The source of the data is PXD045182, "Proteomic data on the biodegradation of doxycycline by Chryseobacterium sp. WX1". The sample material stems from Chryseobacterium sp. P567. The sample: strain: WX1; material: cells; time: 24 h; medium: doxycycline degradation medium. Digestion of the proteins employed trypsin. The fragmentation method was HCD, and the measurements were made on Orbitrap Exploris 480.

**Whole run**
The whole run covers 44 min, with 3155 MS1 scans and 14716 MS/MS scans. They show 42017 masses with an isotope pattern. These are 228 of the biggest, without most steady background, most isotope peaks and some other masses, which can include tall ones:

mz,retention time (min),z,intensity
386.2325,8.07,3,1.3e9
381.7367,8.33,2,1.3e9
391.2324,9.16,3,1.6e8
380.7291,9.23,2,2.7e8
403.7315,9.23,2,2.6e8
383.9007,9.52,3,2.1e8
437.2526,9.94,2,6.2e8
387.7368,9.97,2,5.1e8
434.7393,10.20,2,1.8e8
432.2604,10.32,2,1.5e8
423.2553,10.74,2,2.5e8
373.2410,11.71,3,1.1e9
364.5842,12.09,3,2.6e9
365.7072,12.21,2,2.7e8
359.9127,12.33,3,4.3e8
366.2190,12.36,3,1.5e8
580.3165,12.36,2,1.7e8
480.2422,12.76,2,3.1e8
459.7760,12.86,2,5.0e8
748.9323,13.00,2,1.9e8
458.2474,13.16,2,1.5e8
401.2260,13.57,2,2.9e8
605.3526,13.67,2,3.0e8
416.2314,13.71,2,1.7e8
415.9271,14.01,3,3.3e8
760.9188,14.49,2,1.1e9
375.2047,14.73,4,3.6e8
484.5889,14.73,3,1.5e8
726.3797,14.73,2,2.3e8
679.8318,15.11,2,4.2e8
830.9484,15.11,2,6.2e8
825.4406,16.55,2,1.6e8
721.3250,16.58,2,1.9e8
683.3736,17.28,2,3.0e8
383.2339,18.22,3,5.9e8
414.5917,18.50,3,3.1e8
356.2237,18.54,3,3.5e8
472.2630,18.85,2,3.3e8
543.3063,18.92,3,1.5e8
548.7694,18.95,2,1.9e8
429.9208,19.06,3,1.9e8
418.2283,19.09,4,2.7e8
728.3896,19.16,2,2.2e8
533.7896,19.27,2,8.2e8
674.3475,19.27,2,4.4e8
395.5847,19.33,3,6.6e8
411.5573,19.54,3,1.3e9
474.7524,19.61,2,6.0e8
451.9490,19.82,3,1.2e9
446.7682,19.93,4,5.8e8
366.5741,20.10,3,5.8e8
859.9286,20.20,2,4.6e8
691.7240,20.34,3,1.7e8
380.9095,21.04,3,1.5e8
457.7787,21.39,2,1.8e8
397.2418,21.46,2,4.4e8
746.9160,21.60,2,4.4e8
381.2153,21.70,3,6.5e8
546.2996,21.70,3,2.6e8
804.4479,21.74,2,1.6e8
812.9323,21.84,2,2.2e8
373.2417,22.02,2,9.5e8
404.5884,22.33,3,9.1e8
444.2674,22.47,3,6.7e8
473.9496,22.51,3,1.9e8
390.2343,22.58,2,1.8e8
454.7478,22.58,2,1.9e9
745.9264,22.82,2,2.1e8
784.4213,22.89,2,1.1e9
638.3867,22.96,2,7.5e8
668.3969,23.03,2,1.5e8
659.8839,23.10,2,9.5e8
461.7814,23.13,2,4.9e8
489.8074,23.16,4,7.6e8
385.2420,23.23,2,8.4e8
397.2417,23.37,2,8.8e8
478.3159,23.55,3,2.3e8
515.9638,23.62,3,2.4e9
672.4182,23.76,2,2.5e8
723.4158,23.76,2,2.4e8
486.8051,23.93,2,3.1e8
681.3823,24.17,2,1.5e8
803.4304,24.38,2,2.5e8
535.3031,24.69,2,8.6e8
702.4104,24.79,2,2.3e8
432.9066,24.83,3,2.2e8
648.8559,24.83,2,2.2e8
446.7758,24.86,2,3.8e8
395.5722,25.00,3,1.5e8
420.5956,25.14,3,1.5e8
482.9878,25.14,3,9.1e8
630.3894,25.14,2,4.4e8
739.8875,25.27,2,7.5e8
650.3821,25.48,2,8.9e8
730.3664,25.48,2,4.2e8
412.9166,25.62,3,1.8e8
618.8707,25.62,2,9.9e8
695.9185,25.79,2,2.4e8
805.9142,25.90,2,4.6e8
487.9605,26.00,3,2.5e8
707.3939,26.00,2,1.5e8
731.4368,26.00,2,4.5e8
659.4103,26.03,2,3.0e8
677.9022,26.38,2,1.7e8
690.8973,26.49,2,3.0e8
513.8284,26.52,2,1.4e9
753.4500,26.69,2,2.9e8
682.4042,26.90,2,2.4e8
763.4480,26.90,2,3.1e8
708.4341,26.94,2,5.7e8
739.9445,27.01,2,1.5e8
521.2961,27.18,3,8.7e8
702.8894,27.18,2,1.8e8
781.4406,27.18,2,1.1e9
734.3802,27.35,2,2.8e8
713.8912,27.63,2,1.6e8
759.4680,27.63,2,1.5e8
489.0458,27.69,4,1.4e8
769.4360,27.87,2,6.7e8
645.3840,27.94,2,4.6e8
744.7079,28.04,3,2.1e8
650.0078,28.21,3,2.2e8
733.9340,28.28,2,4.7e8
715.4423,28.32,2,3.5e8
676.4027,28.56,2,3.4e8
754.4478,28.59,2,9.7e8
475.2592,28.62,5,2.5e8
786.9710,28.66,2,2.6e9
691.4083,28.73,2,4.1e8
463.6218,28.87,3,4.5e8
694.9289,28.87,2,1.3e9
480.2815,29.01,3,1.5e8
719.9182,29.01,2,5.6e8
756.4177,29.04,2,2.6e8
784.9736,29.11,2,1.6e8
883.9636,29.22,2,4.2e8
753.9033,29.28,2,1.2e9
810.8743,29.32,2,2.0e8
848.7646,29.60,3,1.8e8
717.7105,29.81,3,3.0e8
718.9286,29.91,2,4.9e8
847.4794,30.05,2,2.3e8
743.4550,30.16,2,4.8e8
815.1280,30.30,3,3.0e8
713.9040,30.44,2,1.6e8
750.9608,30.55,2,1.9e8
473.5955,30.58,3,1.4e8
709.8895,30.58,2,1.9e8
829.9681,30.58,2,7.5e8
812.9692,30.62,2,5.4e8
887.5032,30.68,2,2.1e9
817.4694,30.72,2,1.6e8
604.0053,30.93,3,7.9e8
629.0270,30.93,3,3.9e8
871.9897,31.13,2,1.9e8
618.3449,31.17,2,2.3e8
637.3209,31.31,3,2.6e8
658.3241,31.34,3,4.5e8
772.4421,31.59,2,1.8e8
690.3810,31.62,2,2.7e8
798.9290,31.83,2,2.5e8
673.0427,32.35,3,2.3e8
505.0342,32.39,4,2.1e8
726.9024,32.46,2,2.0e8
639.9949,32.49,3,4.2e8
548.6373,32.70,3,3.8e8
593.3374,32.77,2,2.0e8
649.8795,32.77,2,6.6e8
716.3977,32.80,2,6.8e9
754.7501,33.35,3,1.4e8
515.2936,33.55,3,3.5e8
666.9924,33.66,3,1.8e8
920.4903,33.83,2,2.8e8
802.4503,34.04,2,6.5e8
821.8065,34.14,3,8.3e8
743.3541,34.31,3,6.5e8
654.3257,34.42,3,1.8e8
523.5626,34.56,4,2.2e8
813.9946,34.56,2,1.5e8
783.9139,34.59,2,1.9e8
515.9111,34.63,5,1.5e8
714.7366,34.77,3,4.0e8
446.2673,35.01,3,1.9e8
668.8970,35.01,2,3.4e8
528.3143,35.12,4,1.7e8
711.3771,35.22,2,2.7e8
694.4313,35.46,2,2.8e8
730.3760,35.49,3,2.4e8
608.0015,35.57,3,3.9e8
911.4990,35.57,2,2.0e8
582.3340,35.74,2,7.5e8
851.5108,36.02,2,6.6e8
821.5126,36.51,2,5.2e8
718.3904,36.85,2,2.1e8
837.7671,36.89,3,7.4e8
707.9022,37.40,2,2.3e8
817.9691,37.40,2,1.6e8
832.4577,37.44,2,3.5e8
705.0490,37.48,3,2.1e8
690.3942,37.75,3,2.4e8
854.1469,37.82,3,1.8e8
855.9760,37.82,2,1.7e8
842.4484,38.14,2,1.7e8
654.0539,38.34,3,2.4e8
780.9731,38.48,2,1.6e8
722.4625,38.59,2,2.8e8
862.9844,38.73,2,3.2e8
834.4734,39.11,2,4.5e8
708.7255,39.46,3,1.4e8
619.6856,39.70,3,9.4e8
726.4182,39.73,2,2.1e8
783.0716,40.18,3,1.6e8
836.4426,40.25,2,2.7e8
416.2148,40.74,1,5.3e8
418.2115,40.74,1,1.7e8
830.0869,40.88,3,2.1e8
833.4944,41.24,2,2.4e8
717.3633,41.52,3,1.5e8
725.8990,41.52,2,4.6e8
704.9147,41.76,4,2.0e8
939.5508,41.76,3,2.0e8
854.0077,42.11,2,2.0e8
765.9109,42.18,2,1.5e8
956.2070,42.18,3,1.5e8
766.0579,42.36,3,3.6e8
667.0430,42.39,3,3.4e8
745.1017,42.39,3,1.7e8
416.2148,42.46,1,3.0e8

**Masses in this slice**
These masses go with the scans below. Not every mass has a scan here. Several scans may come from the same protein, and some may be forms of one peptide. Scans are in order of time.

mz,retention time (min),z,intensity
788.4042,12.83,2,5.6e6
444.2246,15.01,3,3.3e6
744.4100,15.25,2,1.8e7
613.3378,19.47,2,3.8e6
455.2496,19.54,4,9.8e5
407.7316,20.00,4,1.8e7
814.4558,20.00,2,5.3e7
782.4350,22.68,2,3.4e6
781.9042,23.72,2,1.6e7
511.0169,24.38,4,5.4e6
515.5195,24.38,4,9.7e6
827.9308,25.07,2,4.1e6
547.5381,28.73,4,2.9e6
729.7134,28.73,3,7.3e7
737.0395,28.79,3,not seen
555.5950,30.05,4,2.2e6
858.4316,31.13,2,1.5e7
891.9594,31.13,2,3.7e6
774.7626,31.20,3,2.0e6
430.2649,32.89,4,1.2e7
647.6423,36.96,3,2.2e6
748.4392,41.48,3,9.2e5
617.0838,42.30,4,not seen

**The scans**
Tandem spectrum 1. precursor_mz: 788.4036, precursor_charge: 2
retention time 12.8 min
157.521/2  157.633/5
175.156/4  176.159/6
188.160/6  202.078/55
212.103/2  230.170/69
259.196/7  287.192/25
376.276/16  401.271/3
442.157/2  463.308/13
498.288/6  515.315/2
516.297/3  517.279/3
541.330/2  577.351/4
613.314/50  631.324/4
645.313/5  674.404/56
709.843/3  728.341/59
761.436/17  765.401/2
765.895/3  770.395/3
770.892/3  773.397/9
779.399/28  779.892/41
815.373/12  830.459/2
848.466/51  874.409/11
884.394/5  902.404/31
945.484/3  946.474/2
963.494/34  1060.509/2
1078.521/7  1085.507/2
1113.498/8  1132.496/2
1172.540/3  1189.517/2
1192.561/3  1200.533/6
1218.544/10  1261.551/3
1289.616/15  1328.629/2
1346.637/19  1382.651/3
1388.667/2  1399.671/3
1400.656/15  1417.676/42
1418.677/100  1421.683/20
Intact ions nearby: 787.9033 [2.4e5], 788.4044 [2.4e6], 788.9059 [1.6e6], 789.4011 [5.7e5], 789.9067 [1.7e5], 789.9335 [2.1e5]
Best match: [TMT6plex]-GPNDDSSPNSK[TMT6plex] (0.99)
From: 1,2-phenylacetyl-CoA epoxidase subunit A (EU348_20025, A0A411DSI6, Chryseobacterium indologenes)
Identified fragments:
212.103  internal PN
230.170  tag ion
259.196  a1
287.192  b1
376.276  y1
442.157  internal PNDD
463.308  y2
498.288  b3
577.351  y3
613.314  b4
645.313  y10²⁺
674.404  y4
728.341  b5
761.436  y5
779.399  prec-H2O²⁺
779.892  prec-NH3²⁺
815.373  b6
830.459  y6-H2O
848.466  y6
874.409  a7
884.394  b7-H2O
902.404  b7
945.484  y7-H2O
946.474  y7-NH3
963.494  y7
1060.509  y8-H2O
1078.521  y8
1085.507  a9
1113.498  b9
1172.540  a10
1192.561  y9
1200.533  b10
1289.616  y10

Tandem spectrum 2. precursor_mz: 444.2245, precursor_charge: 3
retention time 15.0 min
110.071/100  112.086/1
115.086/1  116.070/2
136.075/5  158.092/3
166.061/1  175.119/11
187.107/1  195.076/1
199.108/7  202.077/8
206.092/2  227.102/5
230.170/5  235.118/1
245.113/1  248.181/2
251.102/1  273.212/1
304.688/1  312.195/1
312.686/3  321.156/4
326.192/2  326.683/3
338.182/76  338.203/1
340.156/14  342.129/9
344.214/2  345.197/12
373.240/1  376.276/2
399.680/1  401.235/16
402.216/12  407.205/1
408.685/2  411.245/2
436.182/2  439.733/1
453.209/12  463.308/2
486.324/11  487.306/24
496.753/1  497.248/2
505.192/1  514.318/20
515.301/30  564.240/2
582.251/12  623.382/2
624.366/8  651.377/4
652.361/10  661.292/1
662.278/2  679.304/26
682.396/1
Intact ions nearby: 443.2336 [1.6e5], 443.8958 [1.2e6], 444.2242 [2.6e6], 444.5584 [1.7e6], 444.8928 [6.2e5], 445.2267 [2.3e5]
Best match: [TMT6plex]-N[Deamidated]GIHPEN[Deamidated]YR (0.98)
From: Large ribosomal subunit protein bL31B (rpmE2, A0A1N7QWA3, Chryseobacterium gambrini)
Identified fragments:
110.071  immonium H
112.086  immonium R-NH3
136.075  immonium Y
158.092  y1-NH3
175.119  y1
199.108  internal PE-CO
227.102  internal PE
230.170  tag ion
235.118  internal HP
321.156  y2-NH3
326.683  b4²⁺
338.182  y2
340.156  y5²⁺
342.129  internal PEN[Deamidated]
345.197  b1
399.680  y6-H2O²⁺
402.216  b2
408.685  y6²⁺
436.182  y3-NH3
439.733  b6²⁺
453.209  y3
487.306  a3
497.248  b7²⁺
505.192  internal PEN[Deamidated]Y
515.301  b3
564.240  y4-H2O
582.251  y4
624.366  a4
652.361  b4
661.292  y5-H2O
662.278  y5-NH3
679.304  y5

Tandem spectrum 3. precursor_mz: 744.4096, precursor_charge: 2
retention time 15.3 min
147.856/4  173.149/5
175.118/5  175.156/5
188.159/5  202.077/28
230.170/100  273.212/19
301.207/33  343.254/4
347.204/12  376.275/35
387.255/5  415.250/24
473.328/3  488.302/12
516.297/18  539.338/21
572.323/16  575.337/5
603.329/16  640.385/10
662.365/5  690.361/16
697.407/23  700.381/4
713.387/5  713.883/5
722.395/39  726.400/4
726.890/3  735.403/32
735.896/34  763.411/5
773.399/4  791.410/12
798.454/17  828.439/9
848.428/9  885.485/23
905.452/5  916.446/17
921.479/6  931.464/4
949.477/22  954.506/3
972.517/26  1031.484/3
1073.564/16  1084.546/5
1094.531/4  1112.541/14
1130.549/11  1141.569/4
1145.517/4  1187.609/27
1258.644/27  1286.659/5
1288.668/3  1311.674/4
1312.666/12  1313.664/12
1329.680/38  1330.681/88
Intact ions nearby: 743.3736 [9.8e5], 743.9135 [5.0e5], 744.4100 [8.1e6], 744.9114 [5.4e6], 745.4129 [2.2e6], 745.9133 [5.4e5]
Best match: [TMT6plex]-ANTSSTGTYK[TMT6plex] (0.99)
From: Ferric siderophore ABC transporter substrate-binding protein (EU348_18870, A0A411DS07, Chryseobacterium indologenes)
Identified fragments:
230.170  tag ion
273.212  a1
301.207  b1
376.275  y1
387.255  a2
415.250  b2
488.302  a3
516.297  b3
539.338  y2
575.337  a4
603.329  b4
640.385  y3
662.365  a5
690.361  b5
697.407  y4
735.403  prec-H2O²⁺
735.896  prec-NH3²⁺
763.411  a6
773.399  b6-H2O
791.410  b6
798.454  y5
848.428  b7
885.485  y6
921.479  a8
931.464  b8-H2O
949.477  b8
954.506  y7-H2O
972.517  y7
1073.564  y8
1084.546  a9
1094.531  b9-H2O
1112.541  b9
1187.609  y9

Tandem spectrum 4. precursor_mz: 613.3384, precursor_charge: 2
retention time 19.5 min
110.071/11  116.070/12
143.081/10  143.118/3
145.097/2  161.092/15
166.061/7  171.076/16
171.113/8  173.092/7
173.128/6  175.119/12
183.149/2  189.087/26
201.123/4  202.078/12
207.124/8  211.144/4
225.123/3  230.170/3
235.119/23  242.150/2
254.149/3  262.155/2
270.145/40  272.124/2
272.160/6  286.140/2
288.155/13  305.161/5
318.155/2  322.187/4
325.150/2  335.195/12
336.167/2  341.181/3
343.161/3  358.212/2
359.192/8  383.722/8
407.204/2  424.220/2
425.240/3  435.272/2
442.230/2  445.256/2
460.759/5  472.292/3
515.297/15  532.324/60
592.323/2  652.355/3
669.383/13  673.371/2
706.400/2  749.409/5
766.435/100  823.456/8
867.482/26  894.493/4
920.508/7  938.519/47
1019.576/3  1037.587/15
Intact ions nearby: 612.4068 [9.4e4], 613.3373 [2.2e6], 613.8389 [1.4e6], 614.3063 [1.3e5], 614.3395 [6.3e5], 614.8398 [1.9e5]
Best match: STVATPHPLFR (0.99)
From: CTP synthase (pyrG, A0A411DKD5, Chryseobacterium indologenes)
Identified fragments:
110.071  immonium H
143.118  internal VA-CO
145.097  internal AT-CO
161.092  a2
171.076  b2-H2O
171.113  internal VA
173.092  internal AT
173.128  internal TV-CO
175.119  y1
183.149  internal PL-CO
189.087  b2
201.123  internal TV
207.124  internal PH-CO
211.144  internal PL
235.119  internal PH
254.149  internal TVA-H2O
270.145  b3-H2O
272.160  internal TVA
288.155  b3
305.161  y2-NH3
318.155  internal TPH-H2O
322.187  y2
335.195  y5²⁺
336.167  internal TPH
341.181  b4-H2O
358.212  internal PLF
359.192  b4
383.722  y6²⁺
407.204  internal ATPH
425.240  y7-H2O²⁺
435.272  y3
442.230  b5-H2O
445.256  internal PHPL
460.759  y8-H2O²⁺
515.297  y4-NH3
532.324  y4
592.323  internal PHPLF
652.355  y5-NH3
669.383  y5
749.409  y6-NH3
766.435  y6
867.482  y7
920.508  y8-H2O
938.519  y8
1019.576  y9-H2O
1037.587  y9

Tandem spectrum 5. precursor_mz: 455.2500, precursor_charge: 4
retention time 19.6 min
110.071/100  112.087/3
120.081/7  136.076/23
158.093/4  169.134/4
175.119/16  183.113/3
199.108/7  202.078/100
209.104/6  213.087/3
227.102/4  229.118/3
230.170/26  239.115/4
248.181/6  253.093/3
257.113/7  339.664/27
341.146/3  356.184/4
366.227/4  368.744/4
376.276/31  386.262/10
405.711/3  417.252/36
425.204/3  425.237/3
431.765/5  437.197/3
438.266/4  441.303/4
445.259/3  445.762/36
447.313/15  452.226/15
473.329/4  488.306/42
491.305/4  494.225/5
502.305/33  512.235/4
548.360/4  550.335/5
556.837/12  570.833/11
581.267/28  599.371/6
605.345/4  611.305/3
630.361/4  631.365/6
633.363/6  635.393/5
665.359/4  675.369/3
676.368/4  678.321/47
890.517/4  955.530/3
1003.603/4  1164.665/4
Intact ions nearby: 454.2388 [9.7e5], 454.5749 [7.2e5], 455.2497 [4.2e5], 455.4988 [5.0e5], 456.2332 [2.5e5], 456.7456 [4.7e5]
Best match: [TMT6plex]-MK[TMT6plex]N[Deamidated]GIHPENYR (0.95)
From: Large ribosomal subunit protein bL31B (rpmE2, A0A1N7QWA3, Chryseobacterium gambrini)
Identified fragments:
110.071  immonium H
112.087  immonium R-NH3
136.076  immonium Y
158.093  y1-NH3
175.119  y1
199.108  internal PE-CO
227.102  internal PE
230.170  tag ion
339.664  y5²⁺
341.146  internal PEN
417.252  b3²⁺
445.762  b4²⁺
452.226  y3
502.305  b5²⁺
570.833  b6²⁺
581.267  y4
675.369  b8-NH3²⁺
678.321  y5
890.517  b4
1003.603  b5

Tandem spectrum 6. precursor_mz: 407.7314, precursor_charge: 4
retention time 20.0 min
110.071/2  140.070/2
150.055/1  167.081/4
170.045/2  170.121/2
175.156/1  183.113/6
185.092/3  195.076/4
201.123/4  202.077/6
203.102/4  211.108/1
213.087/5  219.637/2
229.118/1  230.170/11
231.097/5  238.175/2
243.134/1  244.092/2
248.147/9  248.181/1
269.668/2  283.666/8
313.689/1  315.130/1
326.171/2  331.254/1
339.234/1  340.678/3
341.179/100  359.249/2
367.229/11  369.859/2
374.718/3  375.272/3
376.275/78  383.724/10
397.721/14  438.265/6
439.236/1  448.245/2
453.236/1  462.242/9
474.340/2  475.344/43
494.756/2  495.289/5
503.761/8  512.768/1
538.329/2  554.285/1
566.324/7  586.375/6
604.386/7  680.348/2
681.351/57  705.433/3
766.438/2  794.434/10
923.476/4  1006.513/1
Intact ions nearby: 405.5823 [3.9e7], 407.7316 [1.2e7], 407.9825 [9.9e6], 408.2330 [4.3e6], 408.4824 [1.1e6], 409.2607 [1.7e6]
Best match: [TMT6plex]-HAGADLETEVK[TMT6plex] (0.99)
From: CTP synthase (pyrG, A0A411DKD5, Chryseobacterium indologenes)
Identified fragments:
110.071  immonium H
201.123  internal DL-CO
203.102  internal ET-CO
213.087  internal ET-H2O
219.637  b2²⁺
229.118  internal DL
230.170  tag ion
231.097  internal ET
238.175  y2²⁺
243.134  internal LE
244.092  internal GAD
248.147  b3²⁺
283.666  b4²⁺
315.130  internal AGAD
339.234  a1
341.179  b5²⁺
359.249  y1-NH3
367.229  b1
376.275  y1
397.721  b6²⁺
438.265  b2
453.236  b7-H2O²⁺
462.242  b7²⁺
475.344  y2
495.289  b3
503.761  b8-H2O²⁺
512.768  b8²⁺
538.329  a4
566.324  b4
586.375  y3-H2O
604.386  y3
681.351  b5
705.433  y4
766.438  a6
794.434  b6
923.476  b7
1006.513  b8-H2O

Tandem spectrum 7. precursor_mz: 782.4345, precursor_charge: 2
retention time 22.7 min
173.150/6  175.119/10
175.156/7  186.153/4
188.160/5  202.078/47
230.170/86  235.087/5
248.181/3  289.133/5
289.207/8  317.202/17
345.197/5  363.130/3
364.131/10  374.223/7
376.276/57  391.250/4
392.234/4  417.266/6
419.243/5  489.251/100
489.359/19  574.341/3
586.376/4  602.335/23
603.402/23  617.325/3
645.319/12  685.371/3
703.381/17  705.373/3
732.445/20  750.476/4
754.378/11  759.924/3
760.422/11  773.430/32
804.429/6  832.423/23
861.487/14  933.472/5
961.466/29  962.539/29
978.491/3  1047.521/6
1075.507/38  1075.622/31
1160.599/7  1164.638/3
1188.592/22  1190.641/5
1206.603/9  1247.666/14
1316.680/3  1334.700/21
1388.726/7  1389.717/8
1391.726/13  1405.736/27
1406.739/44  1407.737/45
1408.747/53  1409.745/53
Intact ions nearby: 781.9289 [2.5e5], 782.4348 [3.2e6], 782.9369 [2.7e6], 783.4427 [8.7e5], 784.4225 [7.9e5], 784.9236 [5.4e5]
Best match: [TMT6plex]-SGDITEENIK[TMT6plex] (0.99)
From: CTP synthase (pyrG, A0A411DKD5, Chryseobacterium indologenes)
Identified fragments:
230.170  tag ion
289.207  a1
317.202  b1
374.223  b2
376.276  y1
489.251  b3
489.359  y2
574.341  a4
586.376  y3-NH3
602.335  b4
603.402  y3
685.371  b5-H2O
703.381  b5
732.445  y4
773.430  prec-H2O²⁺
804.429  a6
832.423  b6
861.487  y5
933.472  a7
961.466  b7
962.539  y6
1047.521  a8
1075.507  b8
1075.622  y7
1160.599  a9
1188.592  b9
1190.641  y8
1247.666  y9

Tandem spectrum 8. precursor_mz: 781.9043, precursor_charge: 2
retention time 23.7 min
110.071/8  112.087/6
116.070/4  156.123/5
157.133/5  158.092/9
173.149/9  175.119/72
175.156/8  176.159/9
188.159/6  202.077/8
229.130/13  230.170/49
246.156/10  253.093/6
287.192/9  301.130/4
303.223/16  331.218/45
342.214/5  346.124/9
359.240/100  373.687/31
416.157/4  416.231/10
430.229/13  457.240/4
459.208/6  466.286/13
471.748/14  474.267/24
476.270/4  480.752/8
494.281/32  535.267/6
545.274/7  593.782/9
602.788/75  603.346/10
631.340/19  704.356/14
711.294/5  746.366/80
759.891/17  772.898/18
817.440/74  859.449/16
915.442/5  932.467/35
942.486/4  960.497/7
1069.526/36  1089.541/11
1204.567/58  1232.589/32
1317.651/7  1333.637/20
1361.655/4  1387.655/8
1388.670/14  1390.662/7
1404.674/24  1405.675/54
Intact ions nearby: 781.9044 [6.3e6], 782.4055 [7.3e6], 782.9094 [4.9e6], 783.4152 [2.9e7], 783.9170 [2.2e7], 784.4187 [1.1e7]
Best match: [TMT6plex]-TYHDITEDIAR (0.99)
From: Hydrogenase (EG352_15725, A0A1Z3W6N2, Chryseobacterium indologenes)
Identified fragments:
110.071  immonium H
112.087  immonium R-NH3
158.092  y1-NH3
175.119  y1
229.130  y2-NH3
230.170  tag ion
246.156  y2
253.093  internal HD
301.130  internal YH
303.223  a1
331.218  b1
342.214  y3-NH3
346.124  internal TED
359.240  y3
416.157  internal YHD
430.229  b5²⁺
457.240  y4-NH3
459.208  internal DITE
466.286  a2
471.748  b6-H2O²⁺
474.267  y4
476.270  b2-H2O
480.752  b6²⁺
494.281  b2
535.267  y9²⁺
545.274  b7²⁺
593.782  b8-H2O²⁺
602.788  b8²⁺
603.346  a3
631.340  b3
704.356  y6
746.366  b4
772.898  prec-H2O²⁺
817.440  y7
859.449  b5
915.442  y8-NH3
932.467  y8
942.486  b6-H2O
960.497  b6
1069.526  y9
1089.541  b7
1204.567  b8
1232.589  y10
1317.651  b9

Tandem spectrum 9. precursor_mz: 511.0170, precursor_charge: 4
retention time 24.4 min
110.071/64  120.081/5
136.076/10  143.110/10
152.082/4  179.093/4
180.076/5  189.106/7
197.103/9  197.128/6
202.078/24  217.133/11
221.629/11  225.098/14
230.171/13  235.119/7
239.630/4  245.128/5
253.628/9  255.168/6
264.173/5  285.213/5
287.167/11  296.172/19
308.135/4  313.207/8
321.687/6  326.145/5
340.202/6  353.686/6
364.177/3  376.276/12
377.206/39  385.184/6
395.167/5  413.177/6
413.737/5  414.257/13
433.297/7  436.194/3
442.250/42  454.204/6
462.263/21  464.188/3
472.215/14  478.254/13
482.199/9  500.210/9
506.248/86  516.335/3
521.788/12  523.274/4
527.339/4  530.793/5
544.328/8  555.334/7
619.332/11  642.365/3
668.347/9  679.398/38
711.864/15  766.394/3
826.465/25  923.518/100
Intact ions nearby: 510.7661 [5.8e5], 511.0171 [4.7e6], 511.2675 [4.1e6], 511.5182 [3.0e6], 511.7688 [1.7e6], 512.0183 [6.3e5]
Best match: [TMT6plex]-M[Oxidation]EISSTSHPFYT[Dehydrated]GK[TMT6plex] (0.90)
From: Large ribosomal subunit protein bL31B (rpmE2, A0A1N7QWA3, Chryseobacterium gambrini)
Identified fragments:
110.071  immonium H
120.081  immonium F
136.076  immonium Y
197.103  internal SH-CO
217.133  internal PF-CO
225.098  internal SH
230.171  tag ion
235.119  internal HP
245.128  internal PF
308.135  internal TSH-H2O
326.145  internal TSH
340.202  y4²⁺
376.276  y1
377.206  b1
413.177  internal STSH
413.737  y5²⁺
433.297  y2
442.250  b2-CH4SO
462.263  y6²⁺
478.254  a2
506.248  b2
516.335  y3
521.788  y7-H2O²⁺
530.793  y7²⁺
555.334  b3-CH4SO
619.332  b3
642.365  b4-CH4SO
668.347  y10²⁺
679.398  y4
711.864  y11²⁺
826.465  y5
923.518  y6

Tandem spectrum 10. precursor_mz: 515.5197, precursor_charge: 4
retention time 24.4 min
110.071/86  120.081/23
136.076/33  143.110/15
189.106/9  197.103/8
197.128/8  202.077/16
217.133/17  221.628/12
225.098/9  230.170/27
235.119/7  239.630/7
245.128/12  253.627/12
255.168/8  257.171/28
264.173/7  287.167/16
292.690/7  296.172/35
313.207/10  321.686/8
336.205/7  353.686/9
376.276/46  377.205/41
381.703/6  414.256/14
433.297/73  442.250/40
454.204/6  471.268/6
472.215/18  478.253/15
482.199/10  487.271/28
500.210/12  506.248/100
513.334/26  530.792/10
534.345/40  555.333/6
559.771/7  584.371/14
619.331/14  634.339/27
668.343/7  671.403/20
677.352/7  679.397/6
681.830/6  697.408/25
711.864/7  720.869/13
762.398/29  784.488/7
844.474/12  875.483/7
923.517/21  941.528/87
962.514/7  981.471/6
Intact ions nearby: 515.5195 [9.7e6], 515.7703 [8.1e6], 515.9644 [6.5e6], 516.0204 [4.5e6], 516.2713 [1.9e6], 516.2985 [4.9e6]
Against scan 9, this peptide measures about 18.01 Da heavier. Recurring here: scan 9's b1, b2, b3, y1 and y2. Moved by the same mass, divided by the ion's charge: that scan's y3 to 534.345, y4 to 697.408, y5 to 844.474, y6 to 941.528, y6²⁺ to 471.268.
Best match: [TMT6plex]-M[Oxidation]EISSTSHPFYTGK[TMT6plex] (0.99)
From: Large ribosomal subunit protein bL31B (rpmE2, A0A1N7QWA3, Chryseobacterium gambrini)
Identified fragments:
110.071  immonium H
120.081  immonium F
136.076  immonium Y
197.103  internal SH-CO
217.133  internal PF-CO
225.098  internal SH
230.170  tag ion
235.119  internal HP
245.128  internal PF
376.276  y1
377.205  b1
433.297  y2
442.250  b2-CH4SO
471.268  y6²⁺
478.253  a2
506.248  b2
530.792  y7-H2O²⁺
534.345  y3
555.333  b3-CH4SO
559.771  b8²⁺
619.331  b3
668.343  y10-H2O²⁺
677.352  y10²⁺
679.397  y4-H2O
681.830  b10²⁺
697.408  y4
711.864  y11-H2O²⁺
720.869  y11²⁺
844.474  y5
923.517  y6-H2O
941.528  y6
981.471  b7
Probably co-isolated: [TMT6plex]-EQFQLSAHK[TMT6plex] (3+), giving b2 487.271, y2 513.334, y3 584.371, b3 634.339, y4 671.403, b4 762.398, y5 784.488, b5 875.483, b6 962.514

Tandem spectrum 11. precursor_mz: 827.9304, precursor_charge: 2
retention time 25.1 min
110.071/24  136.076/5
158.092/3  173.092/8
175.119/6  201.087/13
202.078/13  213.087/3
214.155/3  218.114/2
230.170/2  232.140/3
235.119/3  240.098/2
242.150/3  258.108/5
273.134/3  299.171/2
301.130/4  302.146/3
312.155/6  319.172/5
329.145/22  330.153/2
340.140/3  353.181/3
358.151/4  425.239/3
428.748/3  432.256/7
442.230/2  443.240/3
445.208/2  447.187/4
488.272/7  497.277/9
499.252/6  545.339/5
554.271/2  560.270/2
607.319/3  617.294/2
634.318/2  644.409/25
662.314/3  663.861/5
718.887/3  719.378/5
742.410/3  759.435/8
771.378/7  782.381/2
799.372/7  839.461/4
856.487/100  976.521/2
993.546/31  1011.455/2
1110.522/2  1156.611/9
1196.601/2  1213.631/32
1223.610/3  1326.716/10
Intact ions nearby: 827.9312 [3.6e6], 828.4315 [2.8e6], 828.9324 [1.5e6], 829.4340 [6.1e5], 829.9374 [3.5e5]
Best match: AEQLGYHPDVILSGR (0.99)
From: Nucleotide sugar dehydrogenase (EU348_05100, A0A411DJQ3, Chryseobacterium indologenes)
Identified fragments:
110.071  immonium H
136.076  immonium Y
158.092  y1-NH3
173.092  a2
175.119  y1
201.087  b2
213.087  internal PD
214.155  internal QL-CO
232.140  y2
235.119  internal HP
240.098  internal EQ-H2O
242.150  internal QL
258.108  internal EQ
273.134  internal YH-CO
299.171  internal QLG
301.130  internal YH
302.146  y3-NH3
312.155  internal PDV
319.172  y3
329.145  b3
358.151  internal GYH
425.239  internal PDVI
428.748  y8²⁺
432.256  y4
442.230  b4
488.272  y9-H2O²⁺
497.277  y9²⁺
499.252  b5
545.339  y5
607.319  y11²⁺
634.318  a6
644.409  y6
662.314  b6
663.861  y12²⁺
718.887  y13-H2O²⁺
719.378  y13-NH3²⁺
742.410  y7-NH3
759.435  y7
771.378  a7
799.372  b7
839.461  y8-NH3
856.487  y8
976.521  y9-NH3
993.546  y9
1011.455  b9
1110.522  b10
1156.611  y10
1196.601  y11-NH3
1213.631  y11
1223.610  b11
1326.716  y12

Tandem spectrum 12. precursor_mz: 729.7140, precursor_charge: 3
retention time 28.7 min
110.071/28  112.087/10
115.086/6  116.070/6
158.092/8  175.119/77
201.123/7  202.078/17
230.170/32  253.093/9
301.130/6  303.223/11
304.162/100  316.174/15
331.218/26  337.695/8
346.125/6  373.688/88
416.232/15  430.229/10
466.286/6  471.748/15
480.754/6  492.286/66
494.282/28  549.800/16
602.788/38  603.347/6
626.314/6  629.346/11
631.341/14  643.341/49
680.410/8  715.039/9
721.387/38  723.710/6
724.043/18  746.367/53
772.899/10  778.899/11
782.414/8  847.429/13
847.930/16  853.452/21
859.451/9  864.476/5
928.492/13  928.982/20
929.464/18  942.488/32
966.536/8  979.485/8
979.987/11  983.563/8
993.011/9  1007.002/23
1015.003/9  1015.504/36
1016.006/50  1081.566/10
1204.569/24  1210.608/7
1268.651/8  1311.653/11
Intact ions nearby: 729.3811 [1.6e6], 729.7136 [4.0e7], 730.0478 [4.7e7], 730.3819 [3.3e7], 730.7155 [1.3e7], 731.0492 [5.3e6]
Compared with scan 8, this peptide measures about 624.33 Da heavier. The peaks in common include scan 8's b3, b4, b5, b5²⁺, b6²⁺, b8, b8²⁺ and y1. Shifted by that mass, divided by the ion's charge: that scan's y3 to 983.563 (y8 here), y9²⁺ to 847.429 (y14²⁺ here).
Best match: [TMT6plex]-TYHDITEDIARPIEER (0.99)
From: Hydrogenase (EG352_15725, A0A1Z3W6N2, Chryseobacterium indologenes)
Identified fragments:
110.071  immonium H
112.087  immonium R-NH3
158.092  y1-NH3
175.119  y1
230.170  tag ion
253.093  internal HD
301.130  internal YH
303.223  a1
304.162  y2
316.174  b3²⁺
331.218  b1
346.125  internal TED
373.688  b4²⁺
430.229  b5²⁺
466.286  a2
471.748  b6-H2O²⁺
480.754  b6²⁺
492.286  y8²⁺
494.282  b2
549.800  y9²⁺
602.788  b8²⁺
603.347  a3
626.314  y5-NH3
631.341  b3
643.341  y5
721.387  y12²⁺
723.710  prec-H2O³⁺
724.043  prec-NH3³⁺
746.367  b4
772.899  b11²⁺
778.899  y13²⁺
782.414  y6-NH3
847.429  y14²⁺
847.930  y14²⁺ iso1
853.452  y7-NH3
859.451  b5
942.488  b14²⁺
966.536  y8-NH3
983.563  y8
1007.002  b15²⁺
1081.566  y9-NH3
1204.569  b8
1210.608  y10-NH3
1311.653  y11-NH3

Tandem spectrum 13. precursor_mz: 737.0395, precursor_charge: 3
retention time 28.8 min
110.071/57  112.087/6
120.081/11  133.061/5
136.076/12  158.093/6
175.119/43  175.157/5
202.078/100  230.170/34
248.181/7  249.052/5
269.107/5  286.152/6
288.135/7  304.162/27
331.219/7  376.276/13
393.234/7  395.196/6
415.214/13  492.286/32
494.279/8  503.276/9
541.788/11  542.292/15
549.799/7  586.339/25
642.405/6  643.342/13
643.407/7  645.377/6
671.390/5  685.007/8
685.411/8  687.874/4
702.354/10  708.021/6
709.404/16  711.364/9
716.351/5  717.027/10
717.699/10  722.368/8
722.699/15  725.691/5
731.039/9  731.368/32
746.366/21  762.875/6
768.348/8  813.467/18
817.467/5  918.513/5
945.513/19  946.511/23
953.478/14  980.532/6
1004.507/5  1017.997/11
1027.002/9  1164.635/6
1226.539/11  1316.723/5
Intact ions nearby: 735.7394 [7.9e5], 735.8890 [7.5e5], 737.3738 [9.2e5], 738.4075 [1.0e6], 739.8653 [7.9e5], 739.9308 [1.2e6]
Compared with scan 12, the neutral mass is about 21.98 Da heavier. Shared peaks include that scan's b1, b2, b4, y1, y2, y5, y8²⁺ and y9²⁺. Shifted by that mass, divided by the ion's charge: scan 12's b14²⁺ to 953.478, b15²⁺ to 1017.997.
Best match: [TMT6plex]-TYHDITEDIARPIEER + a sodium ion in place of a proton (+21.982 Da) (site open) (0.90)
From: Hydrogenase (EG352_15725, A0A1Z3W6N2, Chryseobacterium indologenes)
Identified fragments:
110.071  immonium H
112.087  immonium R-NH3
136.076  immonium Y
158.093  y1-NH3
175.119  y1
230.170  tag ion
286.152  y2-H2O
304.162  y2
331.219  b1
492.286  y8²⁺
494.279  b2
549.799  y9²⁺
643.342  y5
731.039  prec-H2O³⁺
731.368  prec-NH3³⁺
746.366  b4
953.478  b14²⁺
1017.997  b15²⁺

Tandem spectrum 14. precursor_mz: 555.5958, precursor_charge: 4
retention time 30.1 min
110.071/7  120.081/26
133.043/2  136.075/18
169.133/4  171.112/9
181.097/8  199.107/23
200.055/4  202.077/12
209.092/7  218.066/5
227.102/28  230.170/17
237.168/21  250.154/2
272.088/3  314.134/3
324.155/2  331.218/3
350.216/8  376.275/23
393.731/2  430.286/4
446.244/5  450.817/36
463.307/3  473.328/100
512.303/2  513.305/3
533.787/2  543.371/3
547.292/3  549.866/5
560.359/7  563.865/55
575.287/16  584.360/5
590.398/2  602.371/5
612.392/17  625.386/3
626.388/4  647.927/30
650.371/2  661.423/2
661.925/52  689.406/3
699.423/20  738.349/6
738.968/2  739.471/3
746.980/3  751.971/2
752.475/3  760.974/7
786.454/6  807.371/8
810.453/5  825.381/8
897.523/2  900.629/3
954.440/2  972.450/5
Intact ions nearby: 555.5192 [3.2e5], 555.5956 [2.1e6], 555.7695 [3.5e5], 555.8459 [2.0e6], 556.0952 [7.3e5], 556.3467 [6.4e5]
Best match: [TMT6plex]-TVIK[TMT6plex]PEPVPTPEPK[TMT6plex] (0.99)
From: Ferric siderophore ABC transporter substrate-binding protein (EU348_18870, A0A411DS07, Chryseobacterium indologenes)
Identified fragments:
171.112  internal PT-CO
181.097  internal PT-H2O
199.107  internal PT
209.092  internal PE-H2O
227.102  internal PE
230.170  tag ion
237.168  y2²⁺
324.155  internal PEP
331.218  b1
350.216  y4²⁺
376.275  y1
430.286  b2
450.817  b4²⁺
473.328  y2
543.371  b3
563.865  b6²⁺
584.360  y3-H2O
602.371  y3
612.392  b7²⁺
661.925  b8²⁺
699.423  y4
751.971  b10-H2O²⁺
752.475  b10-H2O²⁺ iso1
760.974  b10²⁺
897.523  y6
900.629  b4
Probably co-isolated: [TMT6plex]-TDEYSFVDC[Carbamidomethyl]SPESPK[TMT6plex] (4+), giving b2 446.244, y3 560.359, b3 575.287, y4 689.406, b4 738.349, y5 786.454, b5 825.381, b6 972.450

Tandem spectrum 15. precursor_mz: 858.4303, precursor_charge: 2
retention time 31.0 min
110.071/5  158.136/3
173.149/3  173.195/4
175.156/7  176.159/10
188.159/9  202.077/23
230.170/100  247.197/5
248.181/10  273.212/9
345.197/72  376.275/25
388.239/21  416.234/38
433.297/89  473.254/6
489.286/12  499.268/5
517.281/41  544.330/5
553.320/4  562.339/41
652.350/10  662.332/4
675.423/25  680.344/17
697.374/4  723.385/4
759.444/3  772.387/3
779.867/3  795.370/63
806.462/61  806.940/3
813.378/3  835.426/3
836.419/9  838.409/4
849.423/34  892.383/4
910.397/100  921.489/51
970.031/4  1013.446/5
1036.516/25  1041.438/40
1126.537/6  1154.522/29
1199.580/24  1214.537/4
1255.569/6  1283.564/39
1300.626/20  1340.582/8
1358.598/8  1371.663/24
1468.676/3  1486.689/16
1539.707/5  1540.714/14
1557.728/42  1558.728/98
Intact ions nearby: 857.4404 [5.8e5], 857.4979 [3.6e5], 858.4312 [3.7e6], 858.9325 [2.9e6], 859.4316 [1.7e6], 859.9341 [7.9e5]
Best match: [TMT6plex]-DATYDDMLEGK[TMT6plex] (0.99)
From: 1,2-phenylacetyl-CoA epoxidase subunit A (EU348_20025, A0A411DSI6, Chryseobacterium indologenes)
Identified fragments:
230.170  tag ion
345.197  b1
376.275  y1
388.239  a2
416.234  b2
433.297  y2
489.286  a3
499.268  b3-H2O
517.281  b3
544.330  y3-H2O
562.339  y3
652.350  a4
662.332  b4-H2O
675.423  y4
680.344  b4
795.370  b5
806.462  y5
849.423  prec-H2O²⁺
892.383  b6-H2O
910.397  b6
921.489  y6
1013.446  a7
1036.516  y7
1041.438  b7
1154.522  b8
1199.580  y8
1255.569  a9
1283.564  b9
1300.626  y9
1340.582  b10
1371.663  y10

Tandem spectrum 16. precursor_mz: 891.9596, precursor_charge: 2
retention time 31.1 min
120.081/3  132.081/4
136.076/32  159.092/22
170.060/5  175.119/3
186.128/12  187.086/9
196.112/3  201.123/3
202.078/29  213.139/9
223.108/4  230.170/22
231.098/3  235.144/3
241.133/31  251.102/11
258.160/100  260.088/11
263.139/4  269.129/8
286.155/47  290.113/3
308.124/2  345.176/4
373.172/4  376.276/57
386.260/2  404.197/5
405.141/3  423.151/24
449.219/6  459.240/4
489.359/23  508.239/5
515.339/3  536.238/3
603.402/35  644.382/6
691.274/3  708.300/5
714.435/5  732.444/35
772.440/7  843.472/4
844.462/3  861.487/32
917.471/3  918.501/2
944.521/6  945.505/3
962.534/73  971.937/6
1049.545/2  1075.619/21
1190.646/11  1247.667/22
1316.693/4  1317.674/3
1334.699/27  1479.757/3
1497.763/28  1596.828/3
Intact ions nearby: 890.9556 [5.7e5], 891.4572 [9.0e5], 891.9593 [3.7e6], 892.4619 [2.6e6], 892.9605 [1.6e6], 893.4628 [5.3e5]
Compared with scan 7, this peptide measures about 219.05 Da heavier. Shared peaks include scan 7's y2, y3, y4, y5, y6, y7, y8 and y9. Shifted by that mass: that scan's b3 to 708.300 (b6 here).
Best match: WVYSGDITEENIK[TMT6plex] (0.99)
From: CTP synthase (pyrG, A0A411DKD5, Chryseobacterium indologenes)
Identified fragments:
136.076  immonium Y
159.092  immonium W
223.108  internal YS-CO
230.170  tag ion
231.098  internal TE
235.144  internal VY-CO
251.102  internal YS
258.160  a2
260.088  internal SGD
263.139  internal VY
286.155  b2
290.113  internal YSG-H2O
308.124  internal YSG
373.172  internal SGDI
376.276  y1
423.151  internal YSGD
449.219  b3
489.359  y2
603.402  y3
708.300  b6
714.435  y4-H2O
732.444  y4
843.472  y5-H2O
844.462  y5-NH3
861.487  y5
944.521  y6-H2O
945.505  y6-NH3
962.534  y6
1075.619  y7
1190.646  y8
1247.667  y9
1316.693  y10-H2O
1317.674  y10-NH3
1334.699  y10
1479.757  y11-H2O
1497.763  y11
1596.828  y12

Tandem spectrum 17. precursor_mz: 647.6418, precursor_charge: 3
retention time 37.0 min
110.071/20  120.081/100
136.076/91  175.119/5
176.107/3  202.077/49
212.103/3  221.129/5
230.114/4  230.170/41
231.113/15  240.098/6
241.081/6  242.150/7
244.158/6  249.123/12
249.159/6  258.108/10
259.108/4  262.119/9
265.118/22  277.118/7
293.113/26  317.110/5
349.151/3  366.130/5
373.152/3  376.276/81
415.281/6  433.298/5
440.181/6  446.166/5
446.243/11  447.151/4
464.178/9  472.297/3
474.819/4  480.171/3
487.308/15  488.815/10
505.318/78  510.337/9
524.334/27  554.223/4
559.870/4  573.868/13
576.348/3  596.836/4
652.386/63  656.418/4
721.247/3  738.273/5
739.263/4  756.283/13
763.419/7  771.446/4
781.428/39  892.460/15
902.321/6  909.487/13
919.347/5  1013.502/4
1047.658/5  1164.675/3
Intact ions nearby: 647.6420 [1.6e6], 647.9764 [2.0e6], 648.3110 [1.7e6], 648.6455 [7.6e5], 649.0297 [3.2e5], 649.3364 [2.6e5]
Best match: YEFNSDYLQEFEK[TMT6plex] (0.99)
From: CTP synthase (pyrG, A0A411DKD5, Chryseobacterium indologenes)
Identified fragments:
120.081  immonium F
136.076  immonium Y
230.114  internal QE-CO
230.170  tag ion
240.098  internal QE-H2O
242.150  internal LQ
244.158  y2-H2O²⁺
249.123  internal EF-CO
258.108  internal QE
259.108  internal EF-H2O
262.119  internal FN
265.118  a2
277.118  internal EF
293.113  b2
317.110  internal NSD
349.151  internal FNS
366.130  internal SDY
376.276  y1
440.181  b3
446.243  y5-H2O²⁺
464.178  internal FNSD
480.171  internal NSDY
487.308  y2-H2O
505.318  y2
554.223  b4
652.386  y3
738.273  b6-H2O
739.263  b6-NH3
756.283  b6
763.419  y4-H2O
781.428  y4
892.460  y5-NH3
902.321  b7-NH3
909.487  y5
919.347  b7

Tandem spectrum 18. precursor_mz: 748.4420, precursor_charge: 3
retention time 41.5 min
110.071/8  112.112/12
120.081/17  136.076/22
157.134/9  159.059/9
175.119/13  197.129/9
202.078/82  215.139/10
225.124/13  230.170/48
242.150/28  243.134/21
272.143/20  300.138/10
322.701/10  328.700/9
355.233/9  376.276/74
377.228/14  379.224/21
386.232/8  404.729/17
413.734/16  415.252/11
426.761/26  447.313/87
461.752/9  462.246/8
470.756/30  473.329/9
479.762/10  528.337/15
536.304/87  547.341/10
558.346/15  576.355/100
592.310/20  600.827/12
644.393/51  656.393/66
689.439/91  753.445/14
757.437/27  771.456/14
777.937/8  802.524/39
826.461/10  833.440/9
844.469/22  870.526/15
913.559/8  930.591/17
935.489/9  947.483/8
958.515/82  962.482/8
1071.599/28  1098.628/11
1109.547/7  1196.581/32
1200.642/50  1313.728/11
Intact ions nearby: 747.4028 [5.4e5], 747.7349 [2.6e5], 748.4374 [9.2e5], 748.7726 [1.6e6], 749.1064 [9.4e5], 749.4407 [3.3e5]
Best match: [TMT6plex]-ANLQTSNIELQLLEAK[TMT6plex] (0.99)
From: TolC family protein (EU348_03480, A0A411DJ35, Chryseobacterium indologenes)
Identified fragments:
215.139  internal IE-CO
225.124  internal IE-H2O
230.170  tag ion
242.150  internal LQ
243.134  internal IE
355.233  internal LQL
376.276  y1
415.252  b2
447.313  y2
528.337  b3
558.346  y3-H2O
576.355  y3
656.393  b4
689.439  y4
757.437  b5
802.524  y5
826.461  b6-H2O
844.469  b6
913.559  y6-NH3
930.591  y6
958.515  b7
1071.599  b8
1200.642  b9
1313.728  b10

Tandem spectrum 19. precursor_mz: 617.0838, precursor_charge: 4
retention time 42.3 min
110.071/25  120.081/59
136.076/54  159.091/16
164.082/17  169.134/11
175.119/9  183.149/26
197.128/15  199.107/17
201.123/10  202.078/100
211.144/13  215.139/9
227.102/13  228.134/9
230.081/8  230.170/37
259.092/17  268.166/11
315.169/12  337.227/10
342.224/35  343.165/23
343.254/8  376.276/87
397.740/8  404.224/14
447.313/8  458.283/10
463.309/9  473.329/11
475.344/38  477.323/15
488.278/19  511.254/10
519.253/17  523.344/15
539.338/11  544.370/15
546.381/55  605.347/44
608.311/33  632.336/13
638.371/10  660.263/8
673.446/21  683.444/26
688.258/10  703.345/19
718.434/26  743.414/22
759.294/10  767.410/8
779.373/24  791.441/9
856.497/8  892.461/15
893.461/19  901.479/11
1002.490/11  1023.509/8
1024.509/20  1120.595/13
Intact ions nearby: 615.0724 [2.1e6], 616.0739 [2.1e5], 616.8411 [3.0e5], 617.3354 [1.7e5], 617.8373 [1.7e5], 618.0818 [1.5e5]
Best match: no peptide assigned

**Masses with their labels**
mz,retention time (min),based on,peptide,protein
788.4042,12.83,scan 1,[TMT6plex]-GPNDDSSPNSK[TMT6plex],"1,2-phenylacetyl-CoA epoxidase subunit A (A0A411DSI6)"
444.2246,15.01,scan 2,[TMT6plex]-N[Deamidated]GIHPEN[Deamidated]YR,rpmE2
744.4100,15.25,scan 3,[TMT6plex]-ANTSSTGTYK[TMT6plex],Ferric siderophore ABC transporter substrate-binding protein (A0A411DS07)
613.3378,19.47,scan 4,STVATPHPLFR,pyrG
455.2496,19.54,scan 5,[TMT6plex]-MK[TMT6plex]N[Deamidated]GIHPENYR,rpmE2
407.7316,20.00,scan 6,[TMT6plex]-HAGADLETEVK[TMT6plex],pyrG
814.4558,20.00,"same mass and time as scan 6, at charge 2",[TMT6plex]-HAGADLETEVK[TMT6plex],pyrG
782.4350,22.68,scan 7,[TMT6plex]-SGDITEENIK[TMT6plex],pyrG
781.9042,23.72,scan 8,[TMT6plex]-TYHDITEDIAR,Hydrogenase (A0A1Z3W6N2)
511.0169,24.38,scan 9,[TMT6plex]-M[Oxidation]EISSTSHPFYT[Dehydrated]GK[TMT6plex],rpmE2
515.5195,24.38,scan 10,[TMT6plex]-M[Oxidation]EISSTSHPFYTGK[TMT6plex],rpmE2
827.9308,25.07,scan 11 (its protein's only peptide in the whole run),AEQLGYHPDVILSGR,Nucleotide sugar dehydrogenase (A0A411DJQ3) (rests on one peptide)
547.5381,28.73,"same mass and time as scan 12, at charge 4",[TMT6plex]-TYHDITEDIARPIEER,Hydrogenase (A0A1Z3W6N2)
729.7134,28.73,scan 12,[TMT6plex]-TYHDITEDIARPIEER,Hydrogenase (A0A1Z3W6N2)
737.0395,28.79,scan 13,"[TMT6plex]-TYHDITEDIARPIEER, carrying a sodium ion in place of a proton (+21.982 Da) at an undetermined site",Hydrogenase (A0A1Z3W6N2)
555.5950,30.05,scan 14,[TMT6plex]-TVIK[TMT6plex]PEPVPTPEPK[TMT6plex],Ferric siderophore ABC transporter substrate-binding protein (A0A411DS07)
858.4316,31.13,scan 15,[TMT6plex]-DATYDDMLEGK[TMT6plex],"1,2-phenylacetyl-CoA epoxidase subunit A (A0A411DSI6)"
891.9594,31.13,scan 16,WVYSGDITEENIK[TMT6plex],pyrG
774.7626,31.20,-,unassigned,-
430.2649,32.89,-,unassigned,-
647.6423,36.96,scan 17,YEFNSDYLQEFEK[TMT6plex],pyrG
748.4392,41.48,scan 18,[TMT6plex]-ANLQTSNIELQLLEAK[TMT6plex],TolC family protein (A0A411DJ35)
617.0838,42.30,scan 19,unassigned,-

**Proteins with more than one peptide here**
- Scans 1 and 15: 2 peptides of 1,2-phenylacetyl-CoA epoxidase subunit A (EU348_20025, A0A411DSI6, Chryseobacterium indologenes). These scans cover residues 95-105 and 200-210 of its 312 residues.
- Scans 2, 5, 9 and 10: 3 peptides of Large ribosomal subunit protein bL31B (rpmE2, A0A1N7QWA3, Chryseobacterium gambrini). These scans cover residues 1-11 and 48-61 of its 83 residues.
- Scans 3 and 14: 2 peptides of Ferric siderophore ABC transporter substrate-binding protein (EU348_18870, A0A411DS07, Chryseobacterium indologenes). These scans cover residues 96-109 and 284-293 of its 296 residues.
- Scans 4, 6, 7, 16 and 17: 5 peptides of CTP synthase (pyrG, A0A411DKD5, Chryseobacterium indologenes). These scans cover residues 319-329, 332-344, 467-479 and 516-526 of its 535 residues.
- Scans 8, 12 and 13: 2 peptides of Hydrogenase (EG352_15725, A0A1Z3W6N2, Chryseobacterium indologenes). These scans cover residues 19-34 of its 465 residues.